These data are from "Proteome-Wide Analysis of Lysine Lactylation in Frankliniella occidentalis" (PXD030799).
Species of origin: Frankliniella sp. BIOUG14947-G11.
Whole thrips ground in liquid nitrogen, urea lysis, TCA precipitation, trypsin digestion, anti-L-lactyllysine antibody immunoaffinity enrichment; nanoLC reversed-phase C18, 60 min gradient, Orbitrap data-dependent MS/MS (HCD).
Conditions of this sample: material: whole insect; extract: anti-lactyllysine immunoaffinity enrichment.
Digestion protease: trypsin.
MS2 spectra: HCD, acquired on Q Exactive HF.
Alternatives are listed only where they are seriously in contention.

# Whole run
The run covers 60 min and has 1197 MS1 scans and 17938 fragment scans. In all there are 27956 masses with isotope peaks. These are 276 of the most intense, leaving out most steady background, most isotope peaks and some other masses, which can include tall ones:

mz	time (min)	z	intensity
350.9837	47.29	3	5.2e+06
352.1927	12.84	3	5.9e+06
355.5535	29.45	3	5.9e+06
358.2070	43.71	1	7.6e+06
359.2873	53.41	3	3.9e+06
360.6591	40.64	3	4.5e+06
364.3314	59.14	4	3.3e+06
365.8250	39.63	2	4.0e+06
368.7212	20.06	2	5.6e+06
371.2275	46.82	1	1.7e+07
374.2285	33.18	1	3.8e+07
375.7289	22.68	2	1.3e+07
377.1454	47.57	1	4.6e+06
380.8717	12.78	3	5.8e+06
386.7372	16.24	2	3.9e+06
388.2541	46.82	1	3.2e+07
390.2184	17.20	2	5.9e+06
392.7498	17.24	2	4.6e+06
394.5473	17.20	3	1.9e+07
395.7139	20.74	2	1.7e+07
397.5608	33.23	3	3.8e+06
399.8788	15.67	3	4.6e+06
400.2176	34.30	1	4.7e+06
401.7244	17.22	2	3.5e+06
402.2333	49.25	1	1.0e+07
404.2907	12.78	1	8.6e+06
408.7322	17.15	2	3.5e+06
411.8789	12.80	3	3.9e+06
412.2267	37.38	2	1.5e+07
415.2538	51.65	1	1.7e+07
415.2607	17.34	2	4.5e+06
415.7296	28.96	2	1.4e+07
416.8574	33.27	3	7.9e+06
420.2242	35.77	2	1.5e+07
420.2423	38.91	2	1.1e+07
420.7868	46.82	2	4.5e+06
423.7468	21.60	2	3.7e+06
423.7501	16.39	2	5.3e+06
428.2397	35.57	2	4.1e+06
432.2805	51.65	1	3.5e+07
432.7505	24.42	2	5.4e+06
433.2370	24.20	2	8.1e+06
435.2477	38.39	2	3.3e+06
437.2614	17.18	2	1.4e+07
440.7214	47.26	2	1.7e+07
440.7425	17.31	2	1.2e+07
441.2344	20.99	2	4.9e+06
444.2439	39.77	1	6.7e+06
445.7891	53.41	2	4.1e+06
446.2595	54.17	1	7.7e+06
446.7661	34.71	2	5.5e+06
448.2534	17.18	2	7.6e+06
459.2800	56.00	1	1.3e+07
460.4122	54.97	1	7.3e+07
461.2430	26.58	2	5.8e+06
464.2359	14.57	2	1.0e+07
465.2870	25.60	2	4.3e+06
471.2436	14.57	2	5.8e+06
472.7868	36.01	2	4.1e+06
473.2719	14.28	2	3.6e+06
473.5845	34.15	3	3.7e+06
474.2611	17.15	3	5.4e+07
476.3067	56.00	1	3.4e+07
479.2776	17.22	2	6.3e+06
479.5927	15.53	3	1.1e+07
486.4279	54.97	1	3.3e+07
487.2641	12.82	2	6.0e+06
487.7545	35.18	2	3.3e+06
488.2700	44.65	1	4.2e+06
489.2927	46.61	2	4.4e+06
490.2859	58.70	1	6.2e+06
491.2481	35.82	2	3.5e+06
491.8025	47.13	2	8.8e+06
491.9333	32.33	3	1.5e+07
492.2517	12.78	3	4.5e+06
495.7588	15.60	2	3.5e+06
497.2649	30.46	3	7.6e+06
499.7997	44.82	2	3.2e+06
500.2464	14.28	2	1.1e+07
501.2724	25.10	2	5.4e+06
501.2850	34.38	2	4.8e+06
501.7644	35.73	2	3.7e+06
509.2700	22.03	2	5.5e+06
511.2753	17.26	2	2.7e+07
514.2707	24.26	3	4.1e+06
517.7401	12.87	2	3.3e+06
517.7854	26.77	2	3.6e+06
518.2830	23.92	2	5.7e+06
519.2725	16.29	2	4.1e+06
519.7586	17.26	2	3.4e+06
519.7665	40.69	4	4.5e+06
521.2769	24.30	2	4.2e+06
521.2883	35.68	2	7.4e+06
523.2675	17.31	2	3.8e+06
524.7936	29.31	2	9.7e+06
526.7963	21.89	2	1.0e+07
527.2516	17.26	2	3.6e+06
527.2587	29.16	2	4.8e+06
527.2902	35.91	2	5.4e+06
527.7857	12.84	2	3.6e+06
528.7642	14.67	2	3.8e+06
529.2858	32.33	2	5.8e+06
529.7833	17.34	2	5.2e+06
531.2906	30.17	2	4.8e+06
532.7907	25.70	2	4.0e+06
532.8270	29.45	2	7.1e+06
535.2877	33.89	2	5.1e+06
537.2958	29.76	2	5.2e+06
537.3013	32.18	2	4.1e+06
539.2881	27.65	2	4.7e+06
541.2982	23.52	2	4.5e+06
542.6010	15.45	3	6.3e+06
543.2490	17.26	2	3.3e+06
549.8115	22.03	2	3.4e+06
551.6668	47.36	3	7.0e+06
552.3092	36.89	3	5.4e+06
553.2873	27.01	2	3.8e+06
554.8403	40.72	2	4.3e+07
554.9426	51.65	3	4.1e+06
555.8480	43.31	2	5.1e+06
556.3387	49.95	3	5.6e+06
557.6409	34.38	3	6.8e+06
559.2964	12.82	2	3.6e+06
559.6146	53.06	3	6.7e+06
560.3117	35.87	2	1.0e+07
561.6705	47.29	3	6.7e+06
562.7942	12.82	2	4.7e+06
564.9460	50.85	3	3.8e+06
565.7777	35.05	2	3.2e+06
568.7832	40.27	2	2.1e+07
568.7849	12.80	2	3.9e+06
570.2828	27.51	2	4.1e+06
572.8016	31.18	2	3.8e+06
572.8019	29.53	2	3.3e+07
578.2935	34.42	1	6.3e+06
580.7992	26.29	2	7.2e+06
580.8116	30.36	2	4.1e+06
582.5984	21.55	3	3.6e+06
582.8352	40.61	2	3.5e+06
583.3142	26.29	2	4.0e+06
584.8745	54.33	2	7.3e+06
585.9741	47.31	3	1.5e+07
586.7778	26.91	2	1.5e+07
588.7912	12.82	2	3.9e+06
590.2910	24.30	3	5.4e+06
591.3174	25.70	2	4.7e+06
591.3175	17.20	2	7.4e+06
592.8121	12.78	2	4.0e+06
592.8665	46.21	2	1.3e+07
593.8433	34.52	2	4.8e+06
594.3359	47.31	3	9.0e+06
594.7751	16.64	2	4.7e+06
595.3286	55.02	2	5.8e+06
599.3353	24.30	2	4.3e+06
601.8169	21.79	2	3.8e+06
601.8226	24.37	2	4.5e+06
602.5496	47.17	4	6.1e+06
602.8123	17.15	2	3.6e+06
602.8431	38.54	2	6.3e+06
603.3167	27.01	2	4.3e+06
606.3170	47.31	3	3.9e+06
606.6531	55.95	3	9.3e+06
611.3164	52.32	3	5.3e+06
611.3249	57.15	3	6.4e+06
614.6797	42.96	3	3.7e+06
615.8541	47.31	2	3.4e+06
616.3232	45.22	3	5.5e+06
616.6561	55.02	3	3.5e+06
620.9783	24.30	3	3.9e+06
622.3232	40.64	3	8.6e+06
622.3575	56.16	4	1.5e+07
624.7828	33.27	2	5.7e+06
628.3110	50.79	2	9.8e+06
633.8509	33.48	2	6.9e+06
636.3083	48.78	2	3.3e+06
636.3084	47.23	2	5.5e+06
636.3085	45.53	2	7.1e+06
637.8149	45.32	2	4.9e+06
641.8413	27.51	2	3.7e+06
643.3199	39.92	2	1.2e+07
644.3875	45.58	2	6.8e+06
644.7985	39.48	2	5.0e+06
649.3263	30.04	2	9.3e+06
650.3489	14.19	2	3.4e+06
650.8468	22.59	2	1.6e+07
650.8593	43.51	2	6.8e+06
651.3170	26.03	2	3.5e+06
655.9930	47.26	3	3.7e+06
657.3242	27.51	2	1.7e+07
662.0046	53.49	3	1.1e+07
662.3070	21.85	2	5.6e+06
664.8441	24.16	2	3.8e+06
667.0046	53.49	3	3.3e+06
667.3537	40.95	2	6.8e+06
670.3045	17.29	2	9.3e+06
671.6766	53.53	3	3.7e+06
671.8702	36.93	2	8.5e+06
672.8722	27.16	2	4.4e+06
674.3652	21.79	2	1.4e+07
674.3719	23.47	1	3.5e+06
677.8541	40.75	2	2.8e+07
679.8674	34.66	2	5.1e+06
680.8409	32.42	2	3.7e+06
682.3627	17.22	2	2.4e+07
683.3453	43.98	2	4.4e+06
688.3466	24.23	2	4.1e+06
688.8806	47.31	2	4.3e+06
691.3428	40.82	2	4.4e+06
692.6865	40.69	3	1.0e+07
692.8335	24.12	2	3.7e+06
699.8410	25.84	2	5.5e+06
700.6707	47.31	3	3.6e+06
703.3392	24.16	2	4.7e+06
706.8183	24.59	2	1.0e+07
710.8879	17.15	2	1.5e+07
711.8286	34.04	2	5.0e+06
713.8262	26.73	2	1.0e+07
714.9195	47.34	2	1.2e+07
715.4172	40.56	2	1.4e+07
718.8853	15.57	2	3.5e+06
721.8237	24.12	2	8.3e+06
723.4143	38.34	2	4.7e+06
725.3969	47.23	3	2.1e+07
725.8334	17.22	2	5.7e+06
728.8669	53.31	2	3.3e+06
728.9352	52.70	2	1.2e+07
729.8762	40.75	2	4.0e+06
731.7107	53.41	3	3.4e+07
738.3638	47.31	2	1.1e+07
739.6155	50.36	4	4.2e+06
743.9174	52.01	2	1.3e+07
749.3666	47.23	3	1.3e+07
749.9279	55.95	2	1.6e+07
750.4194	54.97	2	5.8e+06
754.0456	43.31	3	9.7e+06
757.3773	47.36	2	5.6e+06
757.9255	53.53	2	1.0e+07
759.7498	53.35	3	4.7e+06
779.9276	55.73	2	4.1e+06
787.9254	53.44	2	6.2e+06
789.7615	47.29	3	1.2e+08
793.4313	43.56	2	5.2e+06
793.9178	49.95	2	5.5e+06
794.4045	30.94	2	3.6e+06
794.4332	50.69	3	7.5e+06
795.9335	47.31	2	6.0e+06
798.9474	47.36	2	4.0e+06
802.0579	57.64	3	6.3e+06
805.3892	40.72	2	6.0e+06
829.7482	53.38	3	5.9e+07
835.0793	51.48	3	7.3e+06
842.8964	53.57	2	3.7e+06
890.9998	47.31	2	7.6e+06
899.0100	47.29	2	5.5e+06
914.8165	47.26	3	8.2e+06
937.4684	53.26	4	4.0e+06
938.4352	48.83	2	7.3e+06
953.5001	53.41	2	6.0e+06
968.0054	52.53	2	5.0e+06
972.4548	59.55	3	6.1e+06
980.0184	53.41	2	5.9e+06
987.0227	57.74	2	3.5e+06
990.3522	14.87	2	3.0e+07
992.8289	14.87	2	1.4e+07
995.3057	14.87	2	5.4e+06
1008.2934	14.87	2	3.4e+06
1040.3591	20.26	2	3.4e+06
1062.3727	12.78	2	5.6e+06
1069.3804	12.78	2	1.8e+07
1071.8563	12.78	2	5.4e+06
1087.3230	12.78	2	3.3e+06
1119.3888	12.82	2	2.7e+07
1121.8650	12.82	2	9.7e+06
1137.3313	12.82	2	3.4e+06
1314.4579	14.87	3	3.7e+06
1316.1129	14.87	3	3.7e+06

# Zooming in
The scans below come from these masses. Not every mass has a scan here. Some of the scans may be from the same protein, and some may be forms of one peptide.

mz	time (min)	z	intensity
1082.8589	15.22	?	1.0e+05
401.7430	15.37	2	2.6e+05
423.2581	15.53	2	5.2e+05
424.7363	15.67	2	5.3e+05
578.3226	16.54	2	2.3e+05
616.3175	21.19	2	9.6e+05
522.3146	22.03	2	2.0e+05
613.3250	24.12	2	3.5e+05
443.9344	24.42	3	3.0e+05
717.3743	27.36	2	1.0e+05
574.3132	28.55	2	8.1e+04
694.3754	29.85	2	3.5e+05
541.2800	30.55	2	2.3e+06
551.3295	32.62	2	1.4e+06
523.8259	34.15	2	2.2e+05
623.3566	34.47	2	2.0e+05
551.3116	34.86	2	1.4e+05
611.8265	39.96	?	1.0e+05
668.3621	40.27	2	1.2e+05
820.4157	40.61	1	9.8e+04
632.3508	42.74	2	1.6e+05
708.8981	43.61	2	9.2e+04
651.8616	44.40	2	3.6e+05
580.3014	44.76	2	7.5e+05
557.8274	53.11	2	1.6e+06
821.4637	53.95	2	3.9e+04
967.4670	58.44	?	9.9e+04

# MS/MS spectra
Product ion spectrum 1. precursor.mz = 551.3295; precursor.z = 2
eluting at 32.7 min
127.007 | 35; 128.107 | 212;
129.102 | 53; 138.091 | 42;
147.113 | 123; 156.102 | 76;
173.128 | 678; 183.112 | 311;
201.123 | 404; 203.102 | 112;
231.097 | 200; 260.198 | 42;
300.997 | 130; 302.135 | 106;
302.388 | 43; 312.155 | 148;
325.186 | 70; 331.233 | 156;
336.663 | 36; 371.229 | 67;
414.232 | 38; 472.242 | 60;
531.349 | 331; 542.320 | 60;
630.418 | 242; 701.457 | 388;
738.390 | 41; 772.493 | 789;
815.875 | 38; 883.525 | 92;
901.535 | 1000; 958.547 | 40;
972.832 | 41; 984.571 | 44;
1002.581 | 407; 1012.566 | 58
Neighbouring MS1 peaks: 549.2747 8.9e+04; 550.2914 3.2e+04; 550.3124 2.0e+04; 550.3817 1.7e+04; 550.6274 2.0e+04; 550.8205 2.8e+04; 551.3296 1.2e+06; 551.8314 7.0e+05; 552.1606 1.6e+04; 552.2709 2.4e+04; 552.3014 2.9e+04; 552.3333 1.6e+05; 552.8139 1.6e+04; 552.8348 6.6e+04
Ranking:
1. VTEAAVK[Lactyl]ALK (confidence 90%)
Protein: Cytochrome b-c1 complex subunit 2, mitochondrial (LOC113211548, A0A6J1SWX1, Frankliniella occidentalis)
Fragment assignments:
147.113,y1 +K
260.198,y2 +L
331.233,y3 +A
531.349,y4 +K[Lactyl]
630.418,y5 +V
701.457,y6 +A
772.493,y7 +A
901.535,y8 +E
1002.581,y9 +T
201.123,b2 +VT
472.242,b5 +EAA
129.102,y1-H2O
883.525,y8-H2O
984.571,y9-H2O
183.112,b2-H2O
312.155,b3-H2O
173.128,a2
542.320,prec-H2O++
203.102,int(TE-CO)
231.097,int(TE)
302.135,int(TEA)
371.229,int(AVK[Lactyl])

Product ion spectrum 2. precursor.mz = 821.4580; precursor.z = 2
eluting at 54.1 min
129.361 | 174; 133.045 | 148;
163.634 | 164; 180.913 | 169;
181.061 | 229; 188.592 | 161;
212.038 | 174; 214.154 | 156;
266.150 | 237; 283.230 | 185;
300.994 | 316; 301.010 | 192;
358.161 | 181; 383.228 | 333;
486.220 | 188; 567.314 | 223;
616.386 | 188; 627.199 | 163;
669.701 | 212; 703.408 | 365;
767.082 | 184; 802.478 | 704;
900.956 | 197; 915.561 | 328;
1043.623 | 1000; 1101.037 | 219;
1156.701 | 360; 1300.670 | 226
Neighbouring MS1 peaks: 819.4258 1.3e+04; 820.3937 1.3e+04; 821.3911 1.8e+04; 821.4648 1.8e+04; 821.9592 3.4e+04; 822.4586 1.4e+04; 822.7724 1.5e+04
Ranking:
1. IDEQIQLVQSK[Lactyl]LR (confidence 90%)
Protein: Uncharacterized protein LOC113208445 (LOC113208445, A0A9C6XSE4, Frankliniella occidentalis)
Fragment assignments:
703.408,y5
802.478,y6 +V
915.561,y7 +L
1043.623,y8 +Q
1156.701,y9 +I
358.161,b3 +IDE
486.220,b4 +Q

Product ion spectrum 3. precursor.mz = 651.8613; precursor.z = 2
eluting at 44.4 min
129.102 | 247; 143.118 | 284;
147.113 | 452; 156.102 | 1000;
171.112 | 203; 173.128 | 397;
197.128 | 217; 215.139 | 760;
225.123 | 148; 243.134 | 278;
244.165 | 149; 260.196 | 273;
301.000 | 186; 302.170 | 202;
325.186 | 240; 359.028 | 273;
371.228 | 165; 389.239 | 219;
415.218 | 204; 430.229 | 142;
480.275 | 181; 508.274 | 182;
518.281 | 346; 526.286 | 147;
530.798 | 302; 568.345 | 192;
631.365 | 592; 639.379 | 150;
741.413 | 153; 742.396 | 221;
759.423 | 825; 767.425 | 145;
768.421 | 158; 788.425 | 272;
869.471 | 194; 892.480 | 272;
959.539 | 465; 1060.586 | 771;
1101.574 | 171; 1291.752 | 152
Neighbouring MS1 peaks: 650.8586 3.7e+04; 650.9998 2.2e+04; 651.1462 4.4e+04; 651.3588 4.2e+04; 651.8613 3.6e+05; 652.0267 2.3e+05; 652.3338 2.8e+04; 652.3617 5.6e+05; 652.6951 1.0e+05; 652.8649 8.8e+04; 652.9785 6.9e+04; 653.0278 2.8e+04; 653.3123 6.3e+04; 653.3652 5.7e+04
Ranking:
1. ELTK[Lactyl]QLEELK (confidence 90%)
Protein: Large ribosomal subunit protein uL29 (LOC113217370, A0A6J1THP8, Frankliniella occidentalis)
Fragment assignments:
147.113,y1 +K
260.196,y2 +L
389.239,y3 +E
518.281,y4 +E
631.365,y5 +L
759.423,y6 +Q
959.539,y7 +K[Lactyl]
480.275,y7++
1060.586,y8 +T
530.798,y8++
243.134,b2 +EL
129.102,y1-H2O
371.228,y3-H2O
741.413,y6-H2O
742.396,y6-NH3
225.123,b2-H2O
526.286,b4-H2O
767.425,b6-H2O
215.139,a2
302.170,int(TK[Lactyl])
430.229,int(TK[Lactyl]Q)

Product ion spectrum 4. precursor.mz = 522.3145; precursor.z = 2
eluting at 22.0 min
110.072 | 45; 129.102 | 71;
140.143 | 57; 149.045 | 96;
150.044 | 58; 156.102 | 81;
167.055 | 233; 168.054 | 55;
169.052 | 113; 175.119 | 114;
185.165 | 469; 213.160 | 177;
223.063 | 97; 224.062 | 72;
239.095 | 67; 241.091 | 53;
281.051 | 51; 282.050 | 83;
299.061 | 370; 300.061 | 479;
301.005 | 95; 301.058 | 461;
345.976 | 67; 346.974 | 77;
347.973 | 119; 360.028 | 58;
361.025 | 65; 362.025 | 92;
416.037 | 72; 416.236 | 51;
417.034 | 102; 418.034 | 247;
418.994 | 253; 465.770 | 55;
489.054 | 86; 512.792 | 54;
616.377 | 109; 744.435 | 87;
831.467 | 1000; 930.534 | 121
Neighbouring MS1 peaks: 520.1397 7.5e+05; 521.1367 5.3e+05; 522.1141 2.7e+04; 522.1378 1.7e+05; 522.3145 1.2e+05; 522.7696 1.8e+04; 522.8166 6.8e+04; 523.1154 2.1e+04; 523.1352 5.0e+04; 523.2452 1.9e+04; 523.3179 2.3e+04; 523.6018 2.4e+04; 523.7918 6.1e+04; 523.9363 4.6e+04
Ranking:
1. IVSQK[Lactyl]QIR (confidence 75%)
Protein: Ras-related protein Rab-11A (LOC113214902, A0A6J1TH73, Frankliniella occidentalis), if the peptide is right
Fragment assignments:
175.119,y1 +R
616.377,y4 +K[Lactyl]QI
744.435,y5 +Q
831.467,y6 +S
416.236,y6++
930.534,y7 +V
465.770,y7++
213.160,b2 +IV
185.165,a2

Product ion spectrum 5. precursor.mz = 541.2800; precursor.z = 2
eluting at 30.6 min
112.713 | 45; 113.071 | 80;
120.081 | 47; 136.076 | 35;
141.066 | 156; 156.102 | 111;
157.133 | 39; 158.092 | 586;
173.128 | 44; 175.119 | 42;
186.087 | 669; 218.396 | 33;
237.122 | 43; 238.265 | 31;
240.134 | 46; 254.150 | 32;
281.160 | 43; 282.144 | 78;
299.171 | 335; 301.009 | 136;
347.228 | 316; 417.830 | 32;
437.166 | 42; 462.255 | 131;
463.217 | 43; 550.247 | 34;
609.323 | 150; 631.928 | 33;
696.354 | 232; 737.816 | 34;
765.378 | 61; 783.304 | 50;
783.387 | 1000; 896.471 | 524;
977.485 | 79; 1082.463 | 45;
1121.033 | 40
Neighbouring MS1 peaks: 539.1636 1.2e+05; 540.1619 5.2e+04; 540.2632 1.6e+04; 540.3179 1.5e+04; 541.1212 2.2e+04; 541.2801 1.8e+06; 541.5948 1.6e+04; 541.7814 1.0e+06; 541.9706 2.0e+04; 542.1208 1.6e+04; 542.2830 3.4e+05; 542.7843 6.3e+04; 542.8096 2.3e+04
Ranking:
1. NAISSFDK[Lactyl]K (confidence 50%)
2. NAISSFDKK[Lactyl] (confidence 40%)
The peaks do not settle the modification site.
Protein: Myosin regulatory light chain 2-like (LOC127750571, A0A9C6X3L8, Frankliniella occidentalis)
Fragment assignments (best match):
347.228,y2 +K[Lactyl]K
462.255,y3 +D
609.323,y4 +F
696.354,y5 +S
783.387,y6 +S
896.471,y7 +I
186.087,b2 +NA
299.171,b3 +I
765.378,y6-H2O
281.160,b3-H2O
282.144,b3-NH3
158.092,a2
437.166,int(SSFD)
463.217,int(FDK[Lactyl])
550.247,int(SFDK[Lactyl])
120.081,immonium F

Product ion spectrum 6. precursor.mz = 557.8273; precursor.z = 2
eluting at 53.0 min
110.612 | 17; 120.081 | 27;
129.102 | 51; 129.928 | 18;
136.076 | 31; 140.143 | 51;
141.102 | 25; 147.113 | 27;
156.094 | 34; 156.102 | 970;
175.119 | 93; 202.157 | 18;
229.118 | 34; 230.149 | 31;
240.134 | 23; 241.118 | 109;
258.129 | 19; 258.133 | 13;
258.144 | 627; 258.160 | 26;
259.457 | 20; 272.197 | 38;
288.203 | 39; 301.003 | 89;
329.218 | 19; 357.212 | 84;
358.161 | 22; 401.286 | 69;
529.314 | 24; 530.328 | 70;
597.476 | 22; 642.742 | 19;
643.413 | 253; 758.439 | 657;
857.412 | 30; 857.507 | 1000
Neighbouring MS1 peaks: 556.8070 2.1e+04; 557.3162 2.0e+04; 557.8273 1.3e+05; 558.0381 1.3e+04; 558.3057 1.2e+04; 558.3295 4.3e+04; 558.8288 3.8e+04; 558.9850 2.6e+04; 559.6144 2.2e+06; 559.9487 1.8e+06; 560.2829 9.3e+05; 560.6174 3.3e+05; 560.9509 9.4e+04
Ranking:
1. GK[Lactyl]VDLELLR (confidence 90%)
Protein: Myosin regulatory light chain 2-like (LOC127750571, A0A9C6X3L8, Frankliniella occidentalis)
Fragment assignments:
175.119,y1 +R
288.203,y2 +L
401.286,y3 +L
530.328,y4 +E
643.413,y5 +L
758.439,y6 +D
857.507,y7 +V
529.314,y8++ +K[Lactyl]
258.144,b2 +GK[Lactyl]
357.212,b3 +V
240.134,b2-H2O
241.118,b2-NH3
230.149,a2
329.218,a3
229.118,int(DL)
358.161,int(DLE)

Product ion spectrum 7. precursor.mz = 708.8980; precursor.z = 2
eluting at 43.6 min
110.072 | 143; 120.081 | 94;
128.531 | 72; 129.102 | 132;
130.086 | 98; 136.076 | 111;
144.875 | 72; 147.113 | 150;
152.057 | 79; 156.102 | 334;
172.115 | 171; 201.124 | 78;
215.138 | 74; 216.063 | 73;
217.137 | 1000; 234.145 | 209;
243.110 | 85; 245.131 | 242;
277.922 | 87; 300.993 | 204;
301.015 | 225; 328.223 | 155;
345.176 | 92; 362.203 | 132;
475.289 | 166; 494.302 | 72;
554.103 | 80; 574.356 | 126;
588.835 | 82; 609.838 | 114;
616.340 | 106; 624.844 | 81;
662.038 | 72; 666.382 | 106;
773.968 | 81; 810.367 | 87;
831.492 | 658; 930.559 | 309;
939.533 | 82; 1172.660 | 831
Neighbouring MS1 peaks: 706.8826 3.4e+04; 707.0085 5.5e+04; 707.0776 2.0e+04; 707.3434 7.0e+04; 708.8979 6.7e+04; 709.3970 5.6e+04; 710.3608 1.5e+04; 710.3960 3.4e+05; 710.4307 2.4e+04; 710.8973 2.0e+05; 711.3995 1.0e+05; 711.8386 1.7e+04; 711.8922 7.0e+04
Ranking:
1. MIGGQVGK[Lactyl]VLQSK (confidence 90%)
Protein: Prostaglandin reductase 1 (LOC113206982, A0A6J1SDH7, Frankliniella occidentalis)
Fragment assignments:
147.113,y1 +K
234.145,y2 +S
362.203,y3 +Q
475.289,y4 +L
574.356,y5 +V
831.492,y7 +GK[Lactyl]
930.559,y8 +V
1172.660,y11 +GGQ
245.131,b2 +MI
129.102,y1-H2O
130.086,y1-NH3
345.176,y3-NH3
217.137,a2
243.110,int(GGQ)

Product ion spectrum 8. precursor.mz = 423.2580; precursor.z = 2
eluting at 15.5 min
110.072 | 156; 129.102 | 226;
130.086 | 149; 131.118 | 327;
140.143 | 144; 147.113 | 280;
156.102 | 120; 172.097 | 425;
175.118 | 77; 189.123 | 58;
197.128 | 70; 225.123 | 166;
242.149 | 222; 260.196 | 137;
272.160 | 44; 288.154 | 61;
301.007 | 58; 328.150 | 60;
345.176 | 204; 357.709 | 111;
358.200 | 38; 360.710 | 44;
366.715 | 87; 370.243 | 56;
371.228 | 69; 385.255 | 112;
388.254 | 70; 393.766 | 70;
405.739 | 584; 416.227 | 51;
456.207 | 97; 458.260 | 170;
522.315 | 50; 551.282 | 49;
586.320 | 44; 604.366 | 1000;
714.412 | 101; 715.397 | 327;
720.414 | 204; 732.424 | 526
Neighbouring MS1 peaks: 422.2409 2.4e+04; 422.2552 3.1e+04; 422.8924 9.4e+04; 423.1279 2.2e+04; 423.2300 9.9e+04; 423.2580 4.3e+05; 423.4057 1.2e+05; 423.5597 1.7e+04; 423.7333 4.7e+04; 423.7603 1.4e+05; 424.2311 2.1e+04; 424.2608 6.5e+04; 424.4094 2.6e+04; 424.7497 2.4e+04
Ranking:
1. LQSEKLK (confidence 60%)
Fragment assignments:
147.113,y1 +K
260.196,y2 +L
604.366,y5 +SEK
732.424,y6 +Q
366.715,y6++
242.149,b2 +LQ
586.320,b5 +SEK
129.102,y1-H2O
130.086,y1-NH3
714.412,y6-H2O
715.397,y6-NH3
357.709,y6-H2O++
358.200,y6-NH3++
225.123,b2-NH3
345.176,int(SEK)
371.228,int(EKL)
458.260,int(SEKL)

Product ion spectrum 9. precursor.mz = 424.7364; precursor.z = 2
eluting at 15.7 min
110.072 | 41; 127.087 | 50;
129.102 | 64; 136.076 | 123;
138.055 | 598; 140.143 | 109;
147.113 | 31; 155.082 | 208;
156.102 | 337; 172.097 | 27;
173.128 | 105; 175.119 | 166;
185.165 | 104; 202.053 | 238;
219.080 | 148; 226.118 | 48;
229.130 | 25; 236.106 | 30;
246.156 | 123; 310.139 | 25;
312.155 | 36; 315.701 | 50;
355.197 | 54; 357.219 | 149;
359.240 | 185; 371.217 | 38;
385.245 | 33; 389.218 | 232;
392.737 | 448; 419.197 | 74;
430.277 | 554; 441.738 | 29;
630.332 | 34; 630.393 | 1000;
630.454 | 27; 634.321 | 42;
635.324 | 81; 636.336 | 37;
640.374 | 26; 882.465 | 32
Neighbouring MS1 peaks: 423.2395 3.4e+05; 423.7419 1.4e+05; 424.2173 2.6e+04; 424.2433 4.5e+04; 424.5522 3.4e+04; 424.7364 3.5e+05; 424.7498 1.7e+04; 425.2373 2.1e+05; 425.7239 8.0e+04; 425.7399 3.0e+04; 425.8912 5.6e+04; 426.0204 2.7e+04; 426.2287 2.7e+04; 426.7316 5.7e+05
Ranking:
1. AM[Oxidation]K[Lactyl]ALAR (confidence 90%)
Protein: Uncharacterized protein LOC113208445 (LOC113208445, A0A9C6XSE4, Frankliniella occidentalis)
Fragment assignments:
175.119,y1 +R
246.156,y2 +A
359.240,y3 +L
430.277,y4 +A
630.393,y5 +K[Lactyl]
315.701,y5++
389.218,y6++ +M[Oxidation]
219.080,b2 +AM[Oxidation]
419.197,b3 +K[Lactyl]
229.130,y2-NH3
357.219,y6-CH4SO++
155.082,b2-CH4SO
355.197,b3-CH4SO
392.737,prec-CH4SO++
385.245,int(K[Lactyl]AL)

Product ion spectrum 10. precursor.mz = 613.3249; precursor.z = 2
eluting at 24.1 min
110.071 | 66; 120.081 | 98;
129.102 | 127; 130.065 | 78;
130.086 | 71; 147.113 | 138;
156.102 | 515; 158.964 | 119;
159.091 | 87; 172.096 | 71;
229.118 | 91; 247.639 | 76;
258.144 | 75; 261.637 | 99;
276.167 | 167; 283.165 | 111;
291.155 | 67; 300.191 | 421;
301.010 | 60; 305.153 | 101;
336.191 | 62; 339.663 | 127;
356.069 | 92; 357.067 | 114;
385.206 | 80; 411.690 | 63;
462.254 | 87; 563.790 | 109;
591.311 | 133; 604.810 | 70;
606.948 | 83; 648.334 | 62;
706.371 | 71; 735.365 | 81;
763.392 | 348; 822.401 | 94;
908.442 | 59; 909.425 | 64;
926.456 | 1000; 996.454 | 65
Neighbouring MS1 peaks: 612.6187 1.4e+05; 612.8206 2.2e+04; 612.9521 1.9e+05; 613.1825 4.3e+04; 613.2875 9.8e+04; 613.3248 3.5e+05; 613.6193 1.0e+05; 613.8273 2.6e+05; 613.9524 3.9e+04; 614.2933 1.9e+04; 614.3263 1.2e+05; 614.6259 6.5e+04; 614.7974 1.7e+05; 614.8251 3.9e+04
Ranking:
1. VK[Lactyl]YGSGAGSLSK (confidence 85%)
Protein: Cytochrome b-c1 complex subunit 2, mitochondrial (LOC113211548, A0A6J1SWX1, Frankliniella occidentalis)
Fragment assignments:
147.113,y1 +K
706.371,y8
763.392,y9 +G
926.456,y10 +Y
563.790,y11++ +K[Lactyl]
300.191,b2 +VK[Lactyl]
735.365,b7
129.102,y1-H2O
130.086,y1-NH3
908.442,y10-H2O
909.425,y10-NH3
283.165,b2-NH3
604.810,prec-NH3++
258.144,int(GSL)

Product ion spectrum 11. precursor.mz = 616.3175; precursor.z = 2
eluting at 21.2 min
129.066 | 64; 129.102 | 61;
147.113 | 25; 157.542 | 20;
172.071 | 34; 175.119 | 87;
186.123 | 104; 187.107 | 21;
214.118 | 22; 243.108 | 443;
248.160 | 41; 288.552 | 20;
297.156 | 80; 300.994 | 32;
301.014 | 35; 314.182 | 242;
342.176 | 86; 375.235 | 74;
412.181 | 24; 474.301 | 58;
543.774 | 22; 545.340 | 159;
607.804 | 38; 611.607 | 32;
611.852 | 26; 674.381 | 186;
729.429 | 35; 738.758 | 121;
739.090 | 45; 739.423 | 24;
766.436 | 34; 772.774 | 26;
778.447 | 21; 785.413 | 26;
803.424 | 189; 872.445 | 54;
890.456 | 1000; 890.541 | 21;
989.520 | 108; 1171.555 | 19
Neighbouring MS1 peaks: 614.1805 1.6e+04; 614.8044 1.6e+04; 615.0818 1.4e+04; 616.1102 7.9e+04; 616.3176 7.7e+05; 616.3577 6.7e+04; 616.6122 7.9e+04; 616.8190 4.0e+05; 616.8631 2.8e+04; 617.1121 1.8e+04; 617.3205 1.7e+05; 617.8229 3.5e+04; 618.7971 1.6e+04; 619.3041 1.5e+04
Ranking:
1. AGNVSEEAVK[Lactyl]R (confidence 90%)
Protein: Cytochrome b-c1 complex subunit 2, mitochondrial (LOC113211548, A0A6J1SWX1, Frankliniella occidentalis)
Fragment assignments:
175.119,y1 +R
375.235,y2 +K[Lactyl]
474.301,y3 +V
545.340,y4 +A
674.381,y5 +E
803.424,y6 +E
890.456,y7 +S
989.520,y8 +V
129.066,b2 +AG
243.108,b3 +N
342.176,b4 +V
785.413,y6-H2O
872.445,y7-H2O
543.774,y9-NH3++
412.181,b5-NH3
314.182,a4
607.804,prec-NH3++
172.071,int(GN)
186.123,int(NV-CO)
187.107,int(VS)
214.118,int(NV)

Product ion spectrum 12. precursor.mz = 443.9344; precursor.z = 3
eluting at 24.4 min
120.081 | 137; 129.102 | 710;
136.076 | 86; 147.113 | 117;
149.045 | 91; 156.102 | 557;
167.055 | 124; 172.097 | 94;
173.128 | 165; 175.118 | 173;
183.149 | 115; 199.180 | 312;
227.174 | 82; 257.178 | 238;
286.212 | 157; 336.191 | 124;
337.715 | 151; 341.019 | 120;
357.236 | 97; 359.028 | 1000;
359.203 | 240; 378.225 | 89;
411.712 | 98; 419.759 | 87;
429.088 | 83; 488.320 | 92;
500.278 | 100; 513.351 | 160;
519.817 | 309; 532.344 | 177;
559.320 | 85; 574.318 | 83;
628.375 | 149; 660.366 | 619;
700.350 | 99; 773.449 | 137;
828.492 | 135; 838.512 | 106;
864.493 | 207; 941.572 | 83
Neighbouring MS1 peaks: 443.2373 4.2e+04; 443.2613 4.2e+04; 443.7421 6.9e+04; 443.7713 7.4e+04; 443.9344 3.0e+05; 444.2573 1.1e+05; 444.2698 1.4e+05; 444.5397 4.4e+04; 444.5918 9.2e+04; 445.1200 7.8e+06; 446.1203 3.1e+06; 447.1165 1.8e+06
Ranking:
1. KYK[Lactyl]PLDLRPK (confidence 70%)
2. K[Lactyl]YKPLDLRPK (confidence 20%)
The peaks do not settle the modification site.
Protein: Large ribosomal subunit protein uL29 (LOC113217370, A0A6J1THP8, Frankliniella occidentalis)
Fragment assignments (best match):
147.113,y1 +K
513.351,y4 +LRP
257.178,y4++
628.375,y5 +D
838.512,y7 +PL
419.759,y7++
519.817,y8++ +K[Lactyl]
129.102,y1-H2O
136.076,immonium Y

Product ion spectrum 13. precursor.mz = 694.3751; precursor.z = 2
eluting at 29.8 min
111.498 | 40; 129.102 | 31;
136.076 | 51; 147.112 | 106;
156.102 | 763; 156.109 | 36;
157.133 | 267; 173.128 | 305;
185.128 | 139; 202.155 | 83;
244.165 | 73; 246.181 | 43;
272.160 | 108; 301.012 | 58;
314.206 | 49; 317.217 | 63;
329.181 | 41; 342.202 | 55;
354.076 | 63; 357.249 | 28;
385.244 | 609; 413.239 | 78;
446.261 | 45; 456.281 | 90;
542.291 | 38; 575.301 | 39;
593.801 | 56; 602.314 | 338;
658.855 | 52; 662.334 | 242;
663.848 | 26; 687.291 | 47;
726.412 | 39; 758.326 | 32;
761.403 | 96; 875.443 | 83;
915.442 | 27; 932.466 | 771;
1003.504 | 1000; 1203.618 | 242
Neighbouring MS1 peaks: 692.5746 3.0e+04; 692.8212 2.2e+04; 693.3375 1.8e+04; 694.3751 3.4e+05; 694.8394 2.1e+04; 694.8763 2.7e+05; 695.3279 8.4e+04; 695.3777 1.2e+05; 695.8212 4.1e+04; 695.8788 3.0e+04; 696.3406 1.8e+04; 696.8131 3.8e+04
Ranking:
1. ALK[Lactyl]AGNVSEEAVK (confidence 90%)
Protein: Cytochrome b-c1 complex subunit 2, mitochondrial (LOC113211548, A0A6J1SWX1, Frankliniella occidentalis)
Fragment assignments:
147.112,y1 +K
246.181,y2 +V
317.217,y3 +A
446.261,y4 +E
575.301,y5 +E
662.334,y6 +S
761.403,y7 +V
875.443,y8 +N
932.466,y9 +G
1003.504,y10 +A
1203.618,y11 +K[Lactyl]
602.314,y11++
658.855,y12++ +L
185.128,b2 +AL
385.244,b3 +K[Lactyl]
456.281,b4 +A
726.412,b7 +GNV
129.102,y1-H2O
915.442,y9-NH3
593.801,y11-NH3++
157.133,a2
357.249,a3
244.165,int(K[Lactyl]A-CO)
272.160,int(K[Lactyl]A)
314.206,int(LK[Lactyl])
329.181,int(K[Lactyl]AG)

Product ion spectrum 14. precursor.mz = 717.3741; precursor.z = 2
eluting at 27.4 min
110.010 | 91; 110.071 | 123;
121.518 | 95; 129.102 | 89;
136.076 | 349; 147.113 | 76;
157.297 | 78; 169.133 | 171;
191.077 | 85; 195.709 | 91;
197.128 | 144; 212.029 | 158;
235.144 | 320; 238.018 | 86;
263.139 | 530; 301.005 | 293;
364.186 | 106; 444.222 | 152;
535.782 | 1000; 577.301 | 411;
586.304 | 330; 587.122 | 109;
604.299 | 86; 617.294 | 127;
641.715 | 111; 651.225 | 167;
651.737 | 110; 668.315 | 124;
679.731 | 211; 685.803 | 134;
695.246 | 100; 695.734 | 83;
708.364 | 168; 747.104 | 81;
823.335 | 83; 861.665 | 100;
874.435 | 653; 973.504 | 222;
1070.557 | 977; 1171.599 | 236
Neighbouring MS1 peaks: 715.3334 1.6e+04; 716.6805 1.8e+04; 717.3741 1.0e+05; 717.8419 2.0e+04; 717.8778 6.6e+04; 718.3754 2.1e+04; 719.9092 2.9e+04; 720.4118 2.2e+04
Ranking:
1. VYTPVGK[Lactyl]QEQGR (confidence 40%)
Protein: Aminopeptidase (LOC113205250, A0A6J1S5T7, Frankliniella occidentalis), if the peptide is right
Fragment assignments:
617.294,y5
874.435,y7 +GK[Lactyl]
973.504,y8 +V
1070.557,y9 +P
535.782,y9++
1171.599,y10 +T
586.304,y10++
263.139,b2 +VY
364.186,b3 +T
577.301,y10-H2O++
235.144,a2
708.364,prec-H2O++
169.133,int(PV-CO)
197.128,int(PV)
136.076,immonium Y

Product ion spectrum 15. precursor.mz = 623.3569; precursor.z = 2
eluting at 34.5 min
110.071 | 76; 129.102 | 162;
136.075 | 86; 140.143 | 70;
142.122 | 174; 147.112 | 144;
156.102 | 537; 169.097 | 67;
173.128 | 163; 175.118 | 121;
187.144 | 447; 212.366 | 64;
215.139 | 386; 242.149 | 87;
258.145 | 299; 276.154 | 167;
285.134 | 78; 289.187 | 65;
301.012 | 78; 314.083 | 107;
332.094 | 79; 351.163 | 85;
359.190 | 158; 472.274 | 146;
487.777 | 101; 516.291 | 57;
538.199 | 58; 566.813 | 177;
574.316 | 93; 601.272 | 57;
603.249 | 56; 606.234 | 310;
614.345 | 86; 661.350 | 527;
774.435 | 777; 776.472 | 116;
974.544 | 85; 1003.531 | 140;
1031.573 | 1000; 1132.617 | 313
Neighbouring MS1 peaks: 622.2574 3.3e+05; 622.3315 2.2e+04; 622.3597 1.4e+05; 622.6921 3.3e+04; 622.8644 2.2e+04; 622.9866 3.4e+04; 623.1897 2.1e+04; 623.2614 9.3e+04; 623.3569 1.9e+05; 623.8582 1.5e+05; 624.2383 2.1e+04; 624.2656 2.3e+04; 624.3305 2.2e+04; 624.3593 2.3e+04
Ranking:
1. ITGK[Lactyl]LSNAIEK (confidence 90%)
Protein: Cullin-associated NEDD8-dissociated protein 1 isoform X1 (LOC113207395, A0A6J1SMH7, Frankliniella occidentalis)
Fragment assignments:
147.112,y1 +K
276.154,y2 +E
574.316,y5 +NAI
661.350,y6 +S
774.435,y7 +L
974.544,y8 +K[Lactyl]
487.777,y8++
1031.573,y9 +G
516.291,y9++
1132.617,y10 +T
566.813,y10++
215.139,b2 +IT
472.274,b4 +GK[Lactyl]
129.102,y1-H2O
258.145,y2-H2O
187.144,a2
614.345,prec-H2O++
359.190,int(TGK[Lactyl])

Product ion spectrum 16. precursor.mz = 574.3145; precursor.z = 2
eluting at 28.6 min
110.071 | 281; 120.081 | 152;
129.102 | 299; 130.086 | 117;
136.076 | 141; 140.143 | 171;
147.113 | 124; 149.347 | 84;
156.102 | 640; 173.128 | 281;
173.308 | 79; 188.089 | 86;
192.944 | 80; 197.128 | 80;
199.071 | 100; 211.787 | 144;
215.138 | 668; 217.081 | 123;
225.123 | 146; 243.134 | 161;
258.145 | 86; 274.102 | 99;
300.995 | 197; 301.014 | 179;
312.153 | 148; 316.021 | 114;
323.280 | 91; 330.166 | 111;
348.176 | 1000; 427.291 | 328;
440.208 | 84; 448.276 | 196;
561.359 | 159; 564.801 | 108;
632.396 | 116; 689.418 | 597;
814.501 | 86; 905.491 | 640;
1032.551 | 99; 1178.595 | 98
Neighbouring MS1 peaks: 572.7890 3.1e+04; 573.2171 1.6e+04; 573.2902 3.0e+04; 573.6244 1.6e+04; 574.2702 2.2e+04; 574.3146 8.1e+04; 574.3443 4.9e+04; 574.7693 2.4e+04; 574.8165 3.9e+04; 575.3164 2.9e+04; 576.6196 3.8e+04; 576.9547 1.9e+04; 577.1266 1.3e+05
Ranking:
1. EISEGALK[Lactyl]TK (confidence 90%)
Protein: Heat shock 70 kDa protein 4 (LOC113216032, A0A6J1TL04, Frankliniella occidentalis)
Fragment assignments:
147.113,y1 +K
448.276,y3 +K[Lactyl]T
561.359,y4 +L
632.396,y5 +A
689.418,y6 +G
905.491,y8 +SE
243.134,b2 +EI
330.166,b3 +S
129.102,y1-H2O
130.086,y1-NH3
225.123,b2-H2O
312.153,b3-H2O
215.138,a2
274.102,int(SEG)

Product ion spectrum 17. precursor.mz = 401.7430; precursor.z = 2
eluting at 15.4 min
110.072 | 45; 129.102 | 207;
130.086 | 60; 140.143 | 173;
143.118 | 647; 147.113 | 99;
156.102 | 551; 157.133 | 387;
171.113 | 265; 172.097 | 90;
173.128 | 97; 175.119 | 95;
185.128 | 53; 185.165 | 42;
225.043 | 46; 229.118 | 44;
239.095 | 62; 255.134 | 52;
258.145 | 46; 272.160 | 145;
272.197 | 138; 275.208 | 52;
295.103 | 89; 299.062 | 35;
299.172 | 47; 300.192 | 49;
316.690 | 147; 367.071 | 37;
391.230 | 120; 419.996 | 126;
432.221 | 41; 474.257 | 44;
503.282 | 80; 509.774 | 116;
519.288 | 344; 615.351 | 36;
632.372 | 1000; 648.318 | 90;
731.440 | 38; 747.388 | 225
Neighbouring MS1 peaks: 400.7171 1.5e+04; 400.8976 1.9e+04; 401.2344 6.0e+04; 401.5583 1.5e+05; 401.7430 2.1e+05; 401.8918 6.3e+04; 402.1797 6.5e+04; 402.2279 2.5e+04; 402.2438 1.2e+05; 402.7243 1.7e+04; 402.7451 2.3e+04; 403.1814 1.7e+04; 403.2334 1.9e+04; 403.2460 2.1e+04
Ranking:
1. AVSLREK (confidence 60%)
Fragment assignments:
147.113,y1 +K
632.372,y5
316.690,y5++
731.440,y6 +V
171.113,b2 +AV
258.145,b3 +S
129.102,y1-H2O
130.086,y1-NH3
615.351,y5-NH3
143.118,a2
300.192,int(VSL)

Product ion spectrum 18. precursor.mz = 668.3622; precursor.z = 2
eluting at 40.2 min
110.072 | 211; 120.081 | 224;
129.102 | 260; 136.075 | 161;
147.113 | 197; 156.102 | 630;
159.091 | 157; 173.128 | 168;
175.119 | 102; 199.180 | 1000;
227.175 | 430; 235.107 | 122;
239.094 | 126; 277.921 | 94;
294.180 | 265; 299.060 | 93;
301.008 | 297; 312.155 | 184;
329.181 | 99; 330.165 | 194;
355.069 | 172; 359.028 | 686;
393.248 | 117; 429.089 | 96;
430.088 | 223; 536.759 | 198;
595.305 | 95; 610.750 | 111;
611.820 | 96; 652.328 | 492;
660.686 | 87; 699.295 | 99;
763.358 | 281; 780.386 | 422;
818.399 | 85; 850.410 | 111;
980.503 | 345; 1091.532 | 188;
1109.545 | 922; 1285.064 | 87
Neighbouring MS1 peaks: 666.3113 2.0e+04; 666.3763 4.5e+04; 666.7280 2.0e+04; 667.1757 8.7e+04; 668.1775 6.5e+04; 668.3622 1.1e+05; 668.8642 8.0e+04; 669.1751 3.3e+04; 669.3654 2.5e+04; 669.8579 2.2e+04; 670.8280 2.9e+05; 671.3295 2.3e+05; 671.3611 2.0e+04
Ranking:
1. LIEK[Lactyl]QGSDVFK (confidence 90%)
Protein: Fatty acyl-CoA reductase (LOC113208537, A0A9C6XC69, Frankliniella occidentalis)
Fragment assignments:
147.113,y1 +K
294.180,y2 +F
393.248,y3 +V
595.305,y5 +SD
652.328,y6 +G
780.386,y7 +Q
980.503,y8 +K[Lactyl]
1109.545,y9 +E
611.820,y10++ +I
227.175,b2 +LI
129.102,y1-H2O
763.358,y7-NH3
1091.532,y9-H2O
199.180,a2
312.155,int(EK[Lactyl]-H2O)
329.181,int(K[Lactyl]Q)
330.165,int(EK[Lactyl])
120.081,immonium F

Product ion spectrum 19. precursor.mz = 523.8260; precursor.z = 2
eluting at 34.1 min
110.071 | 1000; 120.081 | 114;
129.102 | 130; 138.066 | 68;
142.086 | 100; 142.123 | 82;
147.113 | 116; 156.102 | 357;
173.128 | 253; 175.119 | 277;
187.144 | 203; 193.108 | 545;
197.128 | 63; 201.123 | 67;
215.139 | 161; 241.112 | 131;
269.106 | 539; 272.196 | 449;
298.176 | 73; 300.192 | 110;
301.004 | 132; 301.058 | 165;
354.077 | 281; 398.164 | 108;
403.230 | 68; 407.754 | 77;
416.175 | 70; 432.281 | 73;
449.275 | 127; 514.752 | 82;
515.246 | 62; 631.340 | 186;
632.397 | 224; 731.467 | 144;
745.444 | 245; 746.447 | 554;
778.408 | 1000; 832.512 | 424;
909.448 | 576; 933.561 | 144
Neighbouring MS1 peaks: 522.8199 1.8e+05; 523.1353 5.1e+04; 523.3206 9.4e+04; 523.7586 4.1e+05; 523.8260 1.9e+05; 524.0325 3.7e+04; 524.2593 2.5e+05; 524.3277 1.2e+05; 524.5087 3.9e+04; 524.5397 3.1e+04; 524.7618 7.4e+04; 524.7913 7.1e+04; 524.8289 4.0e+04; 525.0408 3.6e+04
Ranking:
1. LTTVK[Lactyl]ALTK (confidence 90%)
Protein: Cullin-associated NEDD8-dissociated protein 1 isoform X1 (LOC113207395, A0A6J1SMH7, Frankliniella occidentalis)
Fragment assignments:
147.113,y1 +K
432.281,y4 +ALT
632.397,y5 +K[Lactyl]
731.467,y6 +V
832.512,y7 +T
933.561,y8 +T
215.139,b2 +LT
129.102,y1-H2O
407.754,y7-H2O++
197.128,b2-H2O
298.176,b3-H2O
187.144,a2

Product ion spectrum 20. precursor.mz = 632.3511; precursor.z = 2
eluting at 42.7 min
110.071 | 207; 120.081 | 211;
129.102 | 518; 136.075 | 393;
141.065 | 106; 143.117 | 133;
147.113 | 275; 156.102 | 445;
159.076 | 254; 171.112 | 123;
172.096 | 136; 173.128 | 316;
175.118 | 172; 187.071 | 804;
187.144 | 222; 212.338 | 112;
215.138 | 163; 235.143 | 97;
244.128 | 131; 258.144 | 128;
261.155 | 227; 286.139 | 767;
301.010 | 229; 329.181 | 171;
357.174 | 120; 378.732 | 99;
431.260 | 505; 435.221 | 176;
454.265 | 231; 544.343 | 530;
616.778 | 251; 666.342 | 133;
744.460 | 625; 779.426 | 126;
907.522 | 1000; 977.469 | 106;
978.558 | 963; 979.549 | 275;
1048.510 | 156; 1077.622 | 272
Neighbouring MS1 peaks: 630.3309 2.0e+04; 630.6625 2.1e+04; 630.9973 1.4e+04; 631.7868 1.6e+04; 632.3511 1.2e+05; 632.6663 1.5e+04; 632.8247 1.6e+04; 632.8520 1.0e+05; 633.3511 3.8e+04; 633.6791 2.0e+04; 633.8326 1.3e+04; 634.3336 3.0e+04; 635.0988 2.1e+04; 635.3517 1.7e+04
Ranking:
1. GEVAYK[Lactyl]LGLNK (confidence 90%)
Protein: Cathepsin L (LOC113204606, A0A6J1S321, Frankliniella occidentalis)
Fragment assignments:
147.113,y1 +K
261.155,y2 +N
431.260,y4 +GL
544.343,y5 +L
744.460,y6 +K[Lactyl]
907.522,y7 +Y
454.265,y7++
978.558,y8 +A
1077.622,y9 +V
187.071,b2 +GE
286.139,b3 +V
357.174,b4 +A
129.102,y1-H2O
244.128,y2-NH3
159.076,a2
258.144,a3
329.181,a4
143.117,int(VA-CO)
171.112,int(VA)
435.221,int(AYK[Lactyl])
136.075,immonium Y

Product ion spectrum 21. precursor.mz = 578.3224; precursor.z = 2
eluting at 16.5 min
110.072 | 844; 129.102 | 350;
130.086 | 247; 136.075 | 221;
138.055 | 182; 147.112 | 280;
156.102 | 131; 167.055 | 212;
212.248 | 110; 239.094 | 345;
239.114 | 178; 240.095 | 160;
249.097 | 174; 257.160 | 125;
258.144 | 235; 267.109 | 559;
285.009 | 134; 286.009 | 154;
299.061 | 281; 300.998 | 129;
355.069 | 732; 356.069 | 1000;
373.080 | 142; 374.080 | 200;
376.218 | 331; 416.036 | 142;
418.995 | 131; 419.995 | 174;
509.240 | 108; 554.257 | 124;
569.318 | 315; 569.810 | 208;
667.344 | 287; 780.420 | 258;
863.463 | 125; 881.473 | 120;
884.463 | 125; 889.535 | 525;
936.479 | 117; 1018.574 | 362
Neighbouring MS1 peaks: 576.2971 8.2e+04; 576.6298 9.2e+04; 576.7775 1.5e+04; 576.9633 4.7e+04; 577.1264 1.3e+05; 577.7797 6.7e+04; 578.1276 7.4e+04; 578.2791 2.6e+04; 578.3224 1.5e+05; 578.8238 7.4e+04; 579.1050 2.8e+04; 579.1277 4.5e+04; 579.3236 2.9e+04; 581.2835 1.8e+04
Ranking:
1. HESK[Lactyl]LLTQK (confidence 90%)
Protein: Large ribosomal subunit protein uL29 (LOC113217370, A0A6J1THP8, Frankliniella occidentalis)
Fragment assignments:
147.112,y1 +K
376.218,y3 +TQ
889.535,y7
1018.574,y8 +E
267.109,b2 +HE
554.257,b4 +SK[Lactyl]
667.344,b5 +L
780.420,b6 +L
881.473,b7 +T
129.102,y1-H2O
130.086,y1-NH3
257.160,y2-H2O
258.144,y2-NH3
249.097,b2-H2O
863.463,b7-H2O
239.114,a2
569.318,prec-H2O++
569.810,prec-NH3++
110.072,immonium H

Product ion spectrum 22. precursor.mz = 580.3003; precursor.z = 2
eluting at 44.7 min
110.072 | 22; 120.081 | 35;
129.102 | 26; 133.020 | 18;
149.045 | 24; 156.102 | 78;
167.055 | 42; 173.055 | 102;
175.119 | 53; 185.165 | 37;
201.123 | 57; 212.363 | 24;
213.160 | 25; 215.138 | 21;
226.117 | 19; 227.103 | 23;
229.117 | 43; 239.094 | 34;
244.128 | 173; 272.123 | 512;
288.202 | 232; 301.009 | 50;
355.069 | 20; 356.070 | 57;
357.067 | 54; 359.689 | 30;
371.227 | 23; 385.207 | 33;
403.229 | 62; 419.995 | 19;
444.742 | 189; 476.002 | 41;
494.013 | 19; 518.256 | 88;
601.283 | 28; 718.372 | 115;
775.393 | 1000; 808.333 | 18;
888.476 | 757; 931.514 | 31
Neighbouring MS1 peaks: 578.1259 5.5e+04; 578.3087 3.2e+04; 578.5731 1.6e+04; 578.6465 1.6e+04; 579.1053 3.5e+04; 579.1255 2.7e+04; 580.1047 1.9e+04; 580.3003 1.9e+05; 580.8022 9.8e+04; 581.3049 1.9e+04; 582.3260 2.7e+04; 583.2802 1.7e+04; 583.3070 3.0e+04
Ranking:
1. DGVLGK[Lactyl]DDLR (confidence 90%)
Protein: Myosin regulatory light chain 2-like (LOC127750571, A0A9C6X3L8, Frankliniella occidentalis)
Fragment assignments:
175.119,y1 +R
288.202,y2 +L
403.229,y3 +D
518.256,y4 +D
718.372,y5 +K[Lactyl]
359.689,y5++
775.393,y6 +G
888.476,y7 +L
444.742,y7++
173.055,b2 +DG
272.123,b3 +V
385.207,b4 +L
244.128,a3
185.165,int(VL-CO)
201.123,int(DL-CO)
213.160,int(VL)
229.117,int(DL)
371.227,int(LGK[Lactyl])

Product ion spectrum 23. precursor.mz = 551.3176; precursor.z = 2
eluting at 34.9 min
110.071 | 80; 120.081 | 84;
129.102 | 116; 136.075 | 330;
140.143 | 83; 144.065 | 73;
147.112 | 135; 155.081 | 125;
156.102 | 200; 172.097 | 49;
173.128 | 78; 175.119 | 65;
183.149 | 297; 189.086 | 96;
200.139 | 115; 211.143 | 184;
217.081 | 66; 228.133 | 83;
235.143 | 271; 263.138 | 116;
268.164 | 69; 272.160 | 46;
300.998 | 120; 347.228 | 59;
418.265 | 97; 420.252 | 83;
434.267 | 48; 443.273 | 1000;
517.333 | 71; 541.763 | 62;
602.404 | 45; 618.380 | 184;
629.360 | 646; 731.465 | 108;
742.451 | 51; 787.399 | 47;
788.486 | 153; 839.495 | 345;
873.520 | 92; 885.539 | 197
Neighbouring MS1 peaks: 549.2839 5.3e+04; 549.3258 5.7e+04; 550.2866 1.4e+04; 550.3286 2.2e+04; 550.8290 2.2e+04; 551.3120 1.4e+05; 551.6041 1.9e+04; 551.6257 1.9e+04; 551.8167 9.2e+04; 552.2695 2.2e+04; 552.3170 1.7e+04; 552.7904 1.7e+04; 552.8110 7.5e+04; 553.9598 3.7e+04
Ranking:
1. DTPGLTVAK[Lactyl]K (confidence 90%)
Protein: Short/branched chain specific acyl-CoA dehydrogenase, mitochondrial (LOC113213120, A0A6J1T2T1, Frankliniella occidentalis)
Fragment assignments:
147.112,y1 +K
347.228,y2 +K[Lactyl]
418.265,y3 +A
517.333,y4 +V
618.380,y5 +T
731.465,y6 +L
788.486,y7 +G
885.539,y8 +P
443.273,y8++
217.081,b2 +DT
129.102,y1-H2O
434.267,y8-H2O++
189.086,a2
268.164,int(PGL)
272.160,int(GLT)

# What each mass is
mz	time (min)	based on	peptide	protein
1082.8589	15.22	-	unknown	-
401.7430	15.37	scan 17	AVSLREK (uncertain)	-
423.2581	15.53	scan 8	LQSEKLK (uncertain)	-
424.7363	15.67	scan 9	AM[Oxidation]K[Lactyl]ALAR	Uncharacterized protein LOC113208445 (A0A9C6XSE4)
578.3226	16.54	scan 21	HESK[Lactyl]LLTQK	Large ribosomal subunit protein uL29 (A0A6J1THP8)
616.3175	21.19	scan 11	AGNVSEEAVK[Lactyl]R	Cytochrome b-c1 complex subunit 2, mitochondrial (A0A6J1SWX1)
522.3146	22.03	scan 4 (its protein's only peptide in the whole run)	IVSQK[Lactyl]QIR (uncertain)	Ras-related protein Rab-11A (A0A6J1TH73), if the peptide is right (rests on one peptide)
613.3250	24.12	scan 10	VK[Lactyl]YGSGAGSLSK	Cytochrome b-c1 complex subunit 2, mitochondrial (A0A6J1SWX1)
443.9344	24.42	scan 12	KYK[Lactyl]PLDLRPK (site uncertain)	Large ribosomal subunit protein uL29 (A0A6J1THP8)
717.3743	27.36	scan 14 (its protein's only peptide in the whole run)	VYTPVGK[Lactyl]QEQGR (only a guess)	Aminopeptidase (A0A6J1S5T7), if the peptide is right (rests on one peptide)
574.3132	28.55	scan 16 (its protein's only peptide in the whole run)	EISEGALK[Lactyl]TK	Heat shock 70 kDa protein 4 (A0A6J1TL04) (rests on one peptide)
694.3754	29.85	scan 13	ALK[Lactyl]AGNVSEEAVK	Cytochrome b-c1 complex subunit 2, mitochondrial (A0A6J1SWX1)
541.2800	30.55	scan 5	NAISSFDK[Lactyl]K (site uncertain)	Myosin regulatory light chain 2-like (A0A9C6X3L8)
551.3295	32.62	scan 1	VTEAAVK[Lactyl]ALK	Cytochrome b-c1 complex subunit 2, mitochondrial (A0A6J1SWX1)
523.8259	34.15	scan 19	LTTVK[Lactyl]ALTK	Cullin-associated NEDD8-dissociated protein 1 isoform X1 (A0A6J1SMH7)
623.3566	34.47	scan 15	ITGK[Lactyl]LSNAIEK	Cullin-associated NEDD8-dissociated protein 1 isoform X1 (A0A6J1SMH7)
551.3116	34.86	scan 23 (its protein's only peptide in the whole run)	DTPGLTVAK[Lactyl]K	Short/branched chain specific acyl-CoA dehydrogenase, mitochondrial (A0A6J1T2T1) (rests on one peptide)
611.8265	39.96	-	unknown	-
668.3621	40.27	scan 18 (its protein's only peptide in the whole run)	LIEK[Lactyl]QGSDVFK	Fatty acyl-CoA reductase (A0A9C6XC69) (rests on one peptide)
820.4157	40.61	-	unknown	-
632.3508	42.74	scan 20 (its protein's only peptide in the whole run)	GEVAYK[Lactyl]LGLNK	Cathepsin L (A0A6J1S321) (rests on one peptide)
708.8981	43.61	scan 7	MIGGQVGK[Lactyl]VLQSK	Prostaglandin reductase 1 (A0A6J1SDH7)
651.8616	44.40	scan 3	ELTK[Lactyl]QLEELK	Large ribosomal subunit protein uL29 (A0A6J1THP8)
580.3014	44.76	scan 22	DGVLGK[Lactyl]DDLR	Myosin regulatory light chain 2-like (A0A9C6X3L8)
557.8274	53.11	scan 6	GK[Lactyl]VDLELLR	Myosin regulatory light chain 2-like (A0A9C6X3L8)
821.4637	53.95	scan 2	IDEQIQLVQSK[Lactyl]LR	Uncharacterized protein LOC113208445 (A0A9C6XSE4)
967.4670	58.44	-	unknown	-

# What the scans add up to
- Scans 1, 10, 11 and 13: 4 peptides of Cytochrome b-c1 complex subunit 2, mitochondrial (LOC113211548, A0A6J1SWX1, Frankliniella occidentalis). These scans cover residues 289-300 and 340-360 of its 441 residues.
- Scans 2 and 9: 2 peptides of Uncharacterized protein LOC113208445 (LOC113208445, A0A9C6XSE4, Frankliniella occidentalis). These scans cover residues 652-658 and 688-700 of its 700 residues.
- Scans 3, 12 and 21: 3 peptides of Large ribosomal subunit protein uL29 (LOC113217370, A0A6J1THP8, Frankliniella occidentalis). These scans cover residues 16-25, 77-86 and 98-106 of its 123 residues.
- Scans 5, 6 and 22: 3 peptides of Myosin regulatory light chain 2-like (LOC127750571, A0A9C6X3L8, Frankliniella occidentalis). These scans cover residues 7-16 and 67-84 of its 131 residues.
- Scans 15 and 19: 2 peptides of Cullin-associated NEDD8-dissociated protein 1 isoform X1 (LOC113207395, A0A6J1SMH7, Frankliniella occidentalis). These scans cover residues 132-142 and 622-630 of its 1269 residues.